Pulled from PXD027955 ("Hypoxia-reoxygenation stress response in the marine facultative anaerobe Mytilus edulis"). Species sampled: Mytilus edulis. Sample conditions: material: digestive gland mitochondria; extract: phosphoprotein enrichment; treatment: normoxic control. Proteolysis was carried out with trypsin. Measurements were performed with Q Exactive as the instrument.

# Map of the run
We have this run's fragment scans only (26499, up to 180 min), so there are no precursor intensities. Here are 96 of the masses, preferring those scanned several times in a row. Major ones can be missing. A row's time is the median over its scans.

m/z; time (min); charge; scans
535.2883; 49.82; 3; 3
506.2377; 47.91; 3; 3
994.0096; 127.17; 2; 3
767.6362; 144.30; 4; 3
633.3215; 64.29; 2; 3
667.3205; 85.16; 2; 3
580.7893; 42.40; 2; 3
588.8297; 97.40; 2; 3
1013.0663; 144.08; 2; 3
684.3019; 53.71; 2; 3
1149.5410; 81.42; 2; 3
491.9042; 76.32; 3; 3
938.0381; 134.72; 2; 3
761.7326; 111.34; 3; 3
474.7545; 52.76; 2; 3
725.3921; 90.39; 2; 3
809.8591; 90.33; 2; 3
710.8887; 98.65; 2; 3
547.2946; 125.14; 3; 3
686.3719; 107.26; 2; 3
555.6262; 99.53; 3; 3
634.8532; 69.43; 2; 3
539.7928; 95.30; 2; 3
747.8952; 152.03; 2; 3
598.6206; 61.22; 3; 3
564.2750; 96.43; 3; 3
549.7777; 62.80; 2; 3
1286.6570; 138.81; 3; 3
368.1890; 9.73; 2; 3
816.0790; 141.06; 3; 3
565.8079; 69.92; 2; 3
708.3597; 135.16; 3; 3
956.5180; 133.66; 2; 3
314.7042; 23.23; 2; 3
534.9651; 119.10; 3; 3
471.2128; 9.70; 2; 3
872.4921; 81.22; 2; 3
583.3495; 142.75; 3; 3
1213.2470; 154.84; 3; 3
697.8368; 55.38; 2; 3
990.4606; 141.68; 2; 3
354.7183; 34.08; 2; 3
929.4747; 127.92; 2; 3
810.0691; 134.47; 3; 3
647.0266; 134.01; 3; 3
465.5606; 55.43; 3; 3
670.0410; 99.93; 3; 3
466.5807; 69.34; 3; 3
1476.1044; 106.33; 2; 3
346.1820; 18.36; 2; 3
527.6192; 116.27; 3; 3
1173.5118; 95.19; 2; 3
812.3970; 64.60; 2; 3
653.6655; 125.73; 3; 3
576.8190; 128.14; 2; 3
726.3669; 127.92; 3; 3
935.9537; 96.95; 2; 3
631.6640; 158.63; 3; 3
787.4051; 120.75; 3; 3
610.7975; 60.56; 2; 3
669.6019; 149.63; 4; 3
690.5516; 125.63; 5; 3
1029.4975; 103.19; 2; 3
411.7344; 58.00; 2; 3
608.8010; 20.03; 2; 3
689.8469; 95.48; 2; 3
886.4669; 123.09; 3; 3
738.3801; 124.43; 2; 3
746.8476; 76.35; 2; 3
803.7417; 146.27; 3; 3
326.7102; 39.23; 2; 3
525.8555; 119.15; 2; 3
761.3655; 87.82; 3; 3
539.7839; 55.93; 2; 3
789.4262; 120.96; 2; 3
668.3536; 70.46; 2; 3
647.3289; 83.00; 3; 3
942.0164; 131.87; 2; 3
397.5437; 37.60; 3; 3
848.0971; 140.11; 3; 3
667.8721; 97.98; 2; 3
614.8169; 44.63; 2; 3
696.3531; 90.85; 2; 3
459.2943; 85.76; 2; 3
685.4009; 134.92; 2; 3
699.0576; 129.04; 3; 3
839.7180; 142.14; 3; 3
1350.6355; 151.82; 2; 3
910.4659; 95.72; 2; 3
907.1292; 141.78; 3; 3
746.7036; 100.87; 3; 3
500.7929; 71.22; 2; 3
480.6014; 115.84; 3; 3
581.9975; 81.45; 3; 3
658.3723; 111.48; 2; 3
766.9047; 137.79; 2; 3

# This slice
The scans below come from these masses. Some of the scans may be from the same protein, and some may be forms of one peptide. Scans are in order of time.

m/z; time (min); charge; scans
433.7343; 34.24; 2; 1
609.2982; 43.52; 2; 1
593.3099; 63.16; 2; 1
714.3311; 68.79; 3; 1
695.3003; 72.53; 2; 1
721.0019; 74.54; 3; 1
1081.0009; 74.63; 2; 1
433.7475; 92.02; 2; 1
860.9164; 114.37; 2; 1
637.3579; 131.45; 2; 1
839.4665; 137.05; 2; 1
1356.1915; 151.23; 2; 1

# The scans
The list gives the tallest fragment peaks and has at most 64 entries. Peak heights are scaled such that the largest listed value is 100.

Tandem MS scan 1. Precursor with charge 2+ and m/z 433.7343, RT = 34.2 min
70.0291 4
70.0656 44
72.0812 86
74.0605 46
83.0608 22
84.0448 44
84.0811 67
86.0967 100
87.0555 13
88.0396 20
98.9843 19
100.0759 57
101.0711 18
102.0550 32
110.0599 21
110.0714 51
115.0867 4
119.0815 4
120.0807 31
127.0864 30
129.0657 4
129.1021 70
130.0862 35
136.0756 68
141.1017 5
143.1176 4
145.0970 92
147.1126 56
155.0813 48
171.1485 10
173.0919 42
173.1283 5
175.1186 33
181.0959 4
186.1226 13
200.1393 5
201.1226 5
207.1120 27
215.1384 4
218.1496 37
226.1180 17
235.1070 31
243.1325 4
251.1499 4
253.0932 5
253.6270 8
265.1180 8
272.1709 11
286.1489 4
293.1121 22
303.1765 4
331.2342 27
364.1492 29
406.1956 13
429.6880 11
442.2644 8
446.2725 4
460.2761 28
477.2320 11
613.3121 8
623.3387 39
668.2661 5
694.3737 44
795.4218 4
Leading candidate: ATAYELAK
Confidence in the match: secure, 99%
Alternative assignments: none
Fragment annotation:
  74.06 imm. T
  84.04 imm. E-H2O
  84.08 imm. K-NH3
  86.10 imm. L/I
  102.06 imm. E
  129.10 y1-H2O
  130.09 y1-NH3
  136.08 imm. Y
  145.10 a2
  147.11 y1
  155.08 b2-H2O
  173.09 b2
  200.14 y2-H2O
  201.12 y2-NH3
  218.15 y2
  226.12 b3-H2O
  331.23 y3
  364.15 int AYE
  406.20 int YEL
  442.26 y4-H2O
  460.28 y4
  477.23 int AYEL
  623.34 y5
  694.37 y6
  795.42 y7

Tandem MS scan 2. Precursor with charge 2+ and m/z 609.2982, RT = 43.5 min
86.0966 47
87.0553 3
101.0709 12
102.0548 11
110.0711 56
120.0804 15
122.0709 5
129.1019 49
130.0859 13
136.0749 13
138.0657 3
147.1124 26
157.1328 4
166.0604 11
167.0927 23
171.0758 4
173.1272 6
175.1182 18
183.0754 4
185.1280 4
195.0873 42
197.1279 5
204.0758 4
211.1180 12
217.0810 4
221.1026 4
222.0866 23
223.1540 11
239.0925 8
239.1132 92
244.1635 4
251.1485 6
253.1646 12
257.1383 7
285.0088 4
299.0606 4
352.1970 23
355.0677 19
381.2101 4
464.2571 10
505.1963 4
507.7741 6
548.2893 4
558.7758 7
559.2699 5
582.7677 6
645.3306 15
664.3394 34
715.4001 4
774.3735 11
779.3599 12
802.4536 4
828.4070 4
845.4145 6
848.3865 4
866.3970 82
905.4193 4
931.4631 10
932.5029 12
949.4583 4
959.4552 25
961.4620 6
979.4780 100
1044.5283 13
Leading candidate: THLSDAEFAAR
Confidence in the match: secure, 99%
Alternative assignments: none
Fragment annotation:
  86.10 imm. L/I
  102.05 imm. E
  110.07 imm. H
  120.08 imm. F
  175.12 y1
  211.12 a2
  221.10 b2-H2O
  223.15 int HL-CO
  239.11 b2
  251.15 int HL
  352.20 b3
  464.26 y4
  558.78 y10(2+)
  664.34 y6
  779.36 y7
  848.39 y8-H2O
  866.40 y8
  961.46 y9-H2O
  979.48 y9

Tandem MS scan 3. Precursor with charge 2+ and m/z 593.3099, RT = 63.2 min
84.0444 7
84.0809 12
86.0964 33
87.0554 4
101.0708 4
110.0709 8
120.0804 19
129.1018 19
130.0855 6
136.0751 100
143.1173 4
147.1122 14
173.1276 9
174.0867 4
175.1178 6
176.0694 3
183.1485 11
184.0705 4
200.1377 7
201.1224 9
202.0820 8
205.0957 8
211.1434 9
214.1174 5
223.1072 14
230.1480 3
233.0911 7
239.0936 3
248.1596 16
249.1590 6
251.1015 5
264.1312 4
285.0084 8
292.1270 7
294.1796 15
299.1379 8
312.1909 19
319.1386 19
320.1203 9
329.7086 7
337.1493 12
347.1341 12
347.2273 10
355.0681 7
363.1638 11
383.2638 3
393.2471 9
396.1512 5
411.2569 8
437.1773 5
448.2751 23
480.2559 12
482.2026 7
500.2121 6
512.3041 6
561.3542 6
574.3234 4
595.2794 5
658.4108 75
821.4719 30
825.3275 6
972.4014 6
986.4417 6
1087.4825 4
Leading candidate: GGSYYPITVTK
Confidence in the match: secure, 99%
Alternative assignments: none
Fragment annotation:
  84.08 imm. K-NH3
  86.10 imm. L/I
  87.06 a2
  129.10 y1-H2O
  130.09 y1-NH3
  136.08 imm. Y
  147.11 y1
  173.13 int TV-CO
  174.09 a3
  183.15 int PI-CO
  184.07 b3-H2O
  201.12 int TV
  202.08 b3
  211.14 int PI
  223.11 int SY-CO
  230.15 y2-H2O
  233.09 int SY-H2O
  248.16 y2
  251.10 int SY
  294.18 int PIT-H2O
  312.19 int PIT
  329.71 y6(2+)
  347.13 b4-H2O
  347.23 y3
  411.26 int PITV
  448.28 y4
  512.30 int PITVT
  561.35 y5
  658.41 y6
  821.47 y7

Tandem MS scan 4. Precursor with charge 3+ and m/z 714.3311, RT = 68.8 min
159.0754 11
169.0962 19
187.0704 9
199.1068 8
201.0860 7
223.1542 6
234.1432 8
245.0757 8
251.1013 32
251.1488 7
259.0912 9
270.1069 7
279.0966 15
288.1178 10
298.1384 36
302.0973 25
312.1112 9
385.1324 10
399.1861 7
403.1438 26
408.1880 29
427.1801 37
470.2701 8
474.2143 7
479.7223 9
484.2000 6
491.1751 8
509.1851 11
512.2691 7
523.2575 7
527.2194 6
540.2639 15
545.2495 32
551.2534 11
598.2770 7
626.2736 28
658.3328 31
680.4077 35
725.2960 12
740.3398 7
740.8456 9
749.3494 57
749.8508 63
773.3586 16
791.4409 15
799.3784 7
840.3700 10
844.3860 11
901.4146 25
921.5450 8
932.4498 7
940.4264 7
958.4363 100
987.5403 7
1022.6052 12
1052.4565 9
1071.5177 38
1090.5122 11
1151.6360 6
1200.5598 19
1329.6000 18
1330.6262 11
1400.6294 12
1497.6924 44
Leading candidate: AATGEDVPAEELGGADLHC(+71.04)SK
Confidence in the match: probable, 90%
Alternative assignments: none
Fragment annotation:
  159.08 int TG
  169.10 int PA
  187.07 int GE
  201.09 int AE
  223.15 int LH-CO
  234.14 y2
  245.08 int ED
  251.15 int LH
  259.09 int EE
  270.11 int TGE-H2O
  288.12 int TGE
  298.14 int PAE
  302.10 int GED
  312.11 int HC(+71.04)
  403.14 int TGED
  408.19 y3
  427.18 int PAEE
  479.72 y9(2+)
  540.26 int PAEEL
  545.25 y4
  626.27 b7-H2O
  658.33 y5
  740.34 y14-H2O(2+)
  740.85 y14-NH3(2+)
  749.35 y14(2+)
  749.85 y14(2+) 13C
  773.36 y6
  844.39 y7
  901.41 y8
  940.43 y9-H2O
  958.44 y9
  1052.46 b11-H2O
  1071.52 y10
  1200.56 y11
  1329.60 y12
  1400.63 y13
  1497.69 y14

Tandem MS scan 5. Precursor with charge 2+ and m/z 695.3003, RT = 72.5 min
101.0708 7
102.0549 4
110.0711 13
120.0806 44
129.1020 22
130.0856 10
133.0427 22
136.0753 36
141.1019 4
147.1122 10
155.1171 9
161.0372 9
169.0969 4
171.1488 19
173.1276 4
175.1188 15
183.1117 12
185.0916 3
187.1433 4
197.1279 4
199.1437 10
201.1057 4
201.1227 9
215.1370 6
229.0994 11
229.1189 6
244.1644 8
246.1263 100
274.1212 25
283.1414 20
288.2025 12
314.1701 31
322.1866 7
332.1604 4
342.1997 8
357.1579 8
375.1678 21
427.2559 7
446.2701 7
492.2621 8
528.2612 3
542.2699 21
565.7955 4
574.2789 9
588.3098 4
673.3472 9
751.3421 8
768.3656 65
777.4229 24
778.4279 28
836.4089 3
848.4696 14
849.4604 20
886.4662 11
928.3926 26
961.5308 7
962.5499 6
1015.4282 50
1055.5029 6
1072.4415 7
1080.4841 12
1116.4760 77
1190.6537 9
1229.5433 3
Leading candidate: C(+57.02)LTSC(+57.02)PEGYFR
Confidence in the match: secure, 99%
Alternative assignments: none
Fragment annotation:
  102.05 imm. E
  120.08 imm. F
  133.04 a1
  136.08 imm. Y
  175.12 y1
  187.14 int LT-CO
  197.13 int LT-H2O
  215.14 int LT
  246.13 a2
  274.12 b2
  322.19 y2
  357.16 b3-H2O
  375.17 b3
  542.27 y4
  751.34 y6-NH3
  768.37 y6
  928.39 y7
  1015.43 y8
  1116.48 y9

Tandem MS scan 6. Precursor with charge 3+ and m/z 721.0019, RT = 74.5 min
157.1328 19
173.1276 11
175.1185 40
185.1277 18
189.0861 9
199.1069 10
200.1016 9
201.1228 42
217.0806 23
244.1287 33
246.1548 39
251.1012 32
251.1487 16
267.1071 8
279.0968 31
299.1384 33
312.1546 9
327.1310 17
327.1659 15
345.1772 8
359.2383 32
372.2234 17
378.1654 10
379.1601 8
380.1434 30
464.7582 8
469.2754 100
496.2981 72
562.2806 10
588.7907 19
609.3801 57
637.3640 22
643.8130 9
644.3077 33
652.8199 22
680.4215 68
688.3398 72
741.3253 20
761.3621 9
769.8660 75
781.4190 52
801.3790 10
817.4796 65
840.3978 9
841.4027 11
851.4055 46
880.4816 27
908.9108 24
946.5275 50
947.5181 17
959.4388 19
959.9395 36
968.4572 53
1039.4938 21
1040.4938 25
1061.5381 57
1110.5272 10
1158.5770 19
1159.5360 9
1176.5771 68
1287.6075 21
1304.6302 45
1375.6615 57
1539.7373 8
Leading candidate: SGVTDYYAQDDEHALHIAR
Confidence in the match: secure, 99%
Alternative assignments: none
Fragment annotation:
  157.13 int AL-CO
  173.13 int VT-CO
  175.12 y1
  185.13 int AL
  189.09 int TD-CO
  200.10 int AQ
  201.12 int VT
  217.08 int TD
  244.13 b3
  246.15 y2
  251.10 int DY-CO
  251.15 int LH
  267.11 int EH
  279.10 int DY
  299.14 int YY-CO
  327.13 int YY
  327.17 b4-H2O
  345.18 b4
  359.24 y3
  380.14 int TDY
  464.76 y8-H2O(2+)
  496.30 y4
  588.79 y10(2+)
  609.38 y5
  643.81 y11-H2O(2+)
  644.31 y11-NH3(2+)
  652.82 y11(2+)
  680.42 y6
  688.34 y12(2+)
  761.36 y13-NH3(2+)
  769.87 y13(2+)
  817.48 y7
  851.41 y14(2+)
  908.91 y15(2+)
  946.53 y8
  959.44 y16(2+)
  959.94 y16(2+) 13C
  1061.54 y9
  1158.58 y10-H2O
  1159.54 y10-NH3
  1176.58 y10
  1287.61 y11-NH3
  1304.63 y11
  1375.66 y12

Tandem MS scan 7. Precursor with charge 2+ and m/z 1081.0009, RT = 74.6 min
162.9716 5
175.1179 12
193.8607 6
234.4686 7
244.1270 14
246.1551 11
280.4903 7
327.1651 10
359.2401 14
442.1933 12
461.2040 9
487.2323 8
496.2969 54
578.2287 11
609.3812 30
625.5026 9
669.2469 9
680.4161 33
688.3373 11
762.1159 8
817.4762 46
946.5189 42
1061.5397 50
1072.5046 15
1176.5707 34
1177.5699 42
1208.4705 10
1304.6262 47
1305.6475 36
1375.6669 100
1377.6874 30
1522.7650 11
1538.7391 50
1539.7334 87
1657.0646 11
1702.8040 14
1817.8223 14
The same neutral mass as scan 6, at another charge and at about the same time. Shared peaks include that scan's y6, y7, y8, y9, y10, y11, y12 and y12(2+).
Leading candidate: SGVTDYYAQDDEHALHIAR
Confidence in the match: secure, 99%
Alternative assignments: none
Fragment annotation:
  175.12 y1
  244.13 b3
  246.16 y2
  327.17 b4-H2O
  359.24 y3
  442.19 b5-H2O
  496.30 y4
  609.38 y5
  680.42 y6
  688.34 y12(2+)
  817.48 y7
  946.52 y8
  1061.54 y9
  1176.57 y10
  1177.57 y10 13C
  1304.63 y11
  1375.67 y12
  1538.74 y13
  1539.73 y13 13C

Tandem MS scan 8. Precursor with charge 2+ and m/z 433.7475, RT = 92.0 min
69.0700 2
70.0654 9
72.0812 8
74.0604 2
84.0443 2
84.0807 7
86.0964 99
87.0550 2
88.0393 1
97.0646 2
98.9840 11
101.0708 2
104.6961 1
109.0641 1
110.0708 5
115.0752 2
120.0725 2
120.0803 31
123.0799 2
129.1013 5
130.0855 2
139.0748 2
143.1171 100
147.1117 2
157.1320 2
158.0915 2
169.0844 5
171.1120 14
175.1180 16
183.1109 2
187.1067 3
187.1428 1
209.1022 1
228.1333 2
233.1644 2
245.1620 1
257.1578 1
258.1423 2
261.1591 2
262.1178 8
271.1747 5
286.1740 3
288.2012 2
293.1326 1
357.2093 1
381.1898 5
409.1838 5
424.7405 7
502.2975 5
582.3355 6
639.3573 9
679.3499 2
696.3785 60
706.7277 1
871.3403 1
Leading candidate: GLGGFFIR
Confidence in the match: secure, 98%
Alternative assignments: none
Fragment annotation:
  86.10 imm. L/I
  120.08 imm. F
  143.12 a2
  158.09 y1-NH3
  171.11 b2
  175.12 y1
  228.13 b3
  233.16 int FI-CO
  261.16 int FI
  262.12 int GGF
  271.17 y2-NH3
  288.20 y2
  409.18 int GGFF
  424.74 precursor-H2O(2+)
  582.34 y4
  639.36 y5
  679.35 y6-NH3
  696.38 y6

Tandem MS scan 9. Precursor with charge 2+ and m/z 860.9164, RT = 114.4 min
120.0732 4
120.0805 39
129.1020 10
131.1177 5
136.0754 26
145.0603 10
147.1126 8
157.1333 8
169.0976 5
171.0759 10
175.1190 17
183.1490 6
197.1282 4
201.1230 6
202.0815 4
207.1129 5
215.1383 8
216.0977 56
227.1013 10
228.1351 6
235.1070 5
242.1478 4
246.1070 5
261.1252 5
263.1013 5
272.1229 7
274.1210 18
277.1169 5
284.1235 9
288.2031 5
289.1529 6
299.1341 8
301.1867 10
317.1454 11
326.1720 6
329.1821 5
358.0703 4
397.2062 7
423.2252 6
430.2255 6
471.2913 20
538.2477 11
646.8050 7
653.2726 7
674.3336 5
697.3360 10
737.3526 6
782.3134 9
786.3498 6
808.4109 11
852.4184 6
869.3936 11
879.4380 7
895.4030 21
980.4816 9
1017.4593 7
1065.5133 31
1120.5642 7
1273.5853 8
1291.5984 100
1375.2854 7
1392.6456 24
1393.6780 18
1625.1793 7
Leading candidate: SGAITPEGLIEDDFEK
Confidence in the match: secure, 99%
Alternative assignments: none
Fragment annotation:
  120.08 imm. F
  129.10 y1-H2O
  145.06 b2
  147.11 y1
  197.13 int IT-H2O
  215.14 int IT
  216.10 b3
  227.10 int PE
  235.11 int DF-CO
  242.15 int GAI
  263.10 int DF
  277.12 int FE
  284.12 int PEG
  301.19 a4
  329.18 b4
  397.21 int PEGL
  423.23 y3
  430.23 b5
  538.25 y4
  653.27 y5
  782.31 y6
  808.41 b9-H2O
  895.40 y7
  1065.51 y9
  1273.59 y11-H2O
  1291.60 y11
  1392.65 y12

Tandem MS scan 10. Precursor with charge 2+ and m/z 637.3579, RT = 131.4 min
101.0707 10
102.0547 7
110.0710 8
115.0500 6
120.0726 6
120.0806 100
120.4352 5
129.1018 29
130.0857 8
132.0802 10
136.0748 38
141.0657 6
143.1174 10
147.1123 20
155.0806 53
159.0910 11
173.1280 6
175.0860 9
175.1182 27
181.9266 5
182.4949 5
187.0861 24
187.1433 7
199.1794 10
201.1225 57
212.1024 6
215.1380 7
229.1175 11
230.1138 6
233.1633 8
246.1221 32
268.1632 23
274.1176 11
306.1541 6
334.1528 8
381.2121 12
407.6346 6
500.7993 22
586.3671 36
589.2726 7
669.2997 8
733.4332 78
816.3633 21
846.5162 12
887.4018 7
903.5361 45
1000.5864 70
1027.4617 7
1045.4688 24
Leading candidate: SWPGIFGQILR
Confidence in the match: secure, 99%
Alternative assignments: none
Fragment annotation:
  101.07 imm. Q
  120.08 imm. F
  155.08 int PG
  159.09 imm. W
  175.12 y1
  246.12 a2
  268.16 int PGI
  274.12 b2
  500.80 y9(2+)
  586.37 y5
  733.43 y6
  846.52 y7
  903.54 y8
  1000.59 y9

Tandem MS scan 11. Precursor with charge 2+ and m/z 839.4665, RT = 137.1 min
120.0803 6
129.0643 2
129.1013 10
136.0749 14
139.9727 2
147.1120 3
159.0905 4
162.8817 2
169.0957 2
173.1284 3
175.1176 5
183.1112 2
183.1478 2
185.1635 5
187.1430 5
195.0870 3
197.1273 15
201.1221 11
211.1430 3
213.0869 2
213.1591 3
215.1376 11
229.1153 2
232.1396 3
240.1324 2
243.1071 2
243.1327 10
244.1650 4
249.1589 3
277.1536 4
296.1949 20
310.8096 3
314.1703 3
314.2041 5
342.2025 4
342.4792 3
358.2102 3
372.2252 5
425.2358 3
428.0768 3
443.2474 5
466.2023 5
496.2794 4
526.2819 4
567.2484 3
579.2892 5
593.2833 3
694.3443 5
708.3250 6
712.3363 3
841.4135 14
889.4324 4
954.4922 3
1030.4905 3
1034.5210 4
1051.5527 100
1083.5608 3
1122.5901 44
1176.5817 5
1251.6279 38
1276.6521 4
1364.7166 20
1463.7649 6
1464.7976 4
Leading candidate: ITVLEAPIFYIGEGR
Confidence in the match: secure, 99%
Alternative assignments: none
Fragment annotation:
  120.08 imm. F
  136.07 imm. Y
  169.10 int AP
  173.13 int TV-CO
  175.12 y1
  183.11 int TV-H2O
  183.15 int PI-CO
  185.16 int VL-CO
  187.14 a2
  197.13 b2-H2O
  201.12 int TV
  211.14 int PI
  213.16 int VL
  215.14 b2
  232.14 y2
  243.13 int LE
  249.16 int YI-CO
  277.15 int YI
  296.19 b3-H2O
  314.17 int LEA
  314.20 b3
  342.20 int VLE
  358.21 int PIF
  443.25 int TVLE
  526.28 y9(2+)
  694.34 y6
  841.41 y7
  954.49 y8
  1034.52 y9-NH3
  1051.55 y9
  1122.59 y10
  1251.63 y11
  1364.72 y12
  1463.76 y13

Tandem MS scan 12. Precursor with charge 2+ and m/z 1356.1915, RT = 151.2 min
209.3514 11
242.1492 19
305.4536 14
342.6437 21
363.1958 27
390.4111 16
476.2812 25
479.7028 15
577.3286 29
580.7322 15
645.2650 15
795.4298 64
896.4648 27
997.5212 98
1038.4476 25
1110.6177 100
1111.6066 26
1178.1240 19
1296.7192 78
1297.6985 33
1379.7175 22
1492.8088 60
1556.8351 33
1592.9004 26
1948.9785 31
Leading candidate: unidentified

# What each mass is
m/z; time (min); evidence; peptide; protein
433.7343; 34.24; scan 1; ATAYELAK; RDH12 (A0A8S3UV66)
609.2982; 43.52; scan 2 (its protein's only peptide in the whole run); THLSDAEFAAR; Ubiquitin carboxyl-terminal hydrolase (A0A8S3QPE1) (rests on one peptide)
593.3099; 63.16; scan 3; GGSYYPITVTK; methylcrotonoyl-CoA carboxylase (A0A8S3RI43)
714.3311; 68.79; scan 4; AATGEDVPAEELGGADLHC(+71.04)SK; methylcrotonoyl-CoA carboxylase (A0A8S3RI43)
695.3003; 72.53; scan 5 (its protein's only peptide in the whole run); C(+57.02)LTSC(+57.02)PEGYFR; PCSK5 (A0A8S3TV72) (rests on one peptide)
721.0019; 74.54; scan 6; SGVTDYYAQDDEHALHIAR; methylcrotonoyl-CoA carboxylase (A0A8S3RI43)
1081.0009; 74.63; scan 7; SGVTDYYAQDDEHALHIAR; methylcrotonoyl-CoA carboxylase (A0A8S3RI43)
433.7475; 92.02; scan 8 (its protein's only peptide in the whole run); GLGGFFIR; GPAT1_2 (A0A8S3UF40) (rests on one peptide)
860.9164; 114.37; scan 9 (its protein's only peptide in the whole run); SGAITPEGLIEDDFEK; Uncharacterized protein (A0A8S3PY65) (rests on one peptide)
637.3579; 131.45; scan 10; SWPGIFGQILR; RDH12 (A0A8S3UV66)
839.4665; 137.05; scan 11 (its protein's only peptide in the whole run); ITVLEAPIFYIGEGR; DUF7064 domain-containing protein (A0A8S3QS58) (rests on one peptide)
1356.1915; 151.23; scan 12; no label; -

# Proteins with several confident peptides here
- Scans 1 and 10: 2 peptides of RDH12 (MEDL_61285, A0A8S3UV66). These scans cover residues 14-21 and 198-208 of its 301 residues.
- Scans 3, 4, 6 and 7: 3 peptides of methylcrotonoyl-CoA carboxylase (MEDL_20769, A0A8S3RI43). These scans cover residues 144-154 and 251-290 of its 295 residues.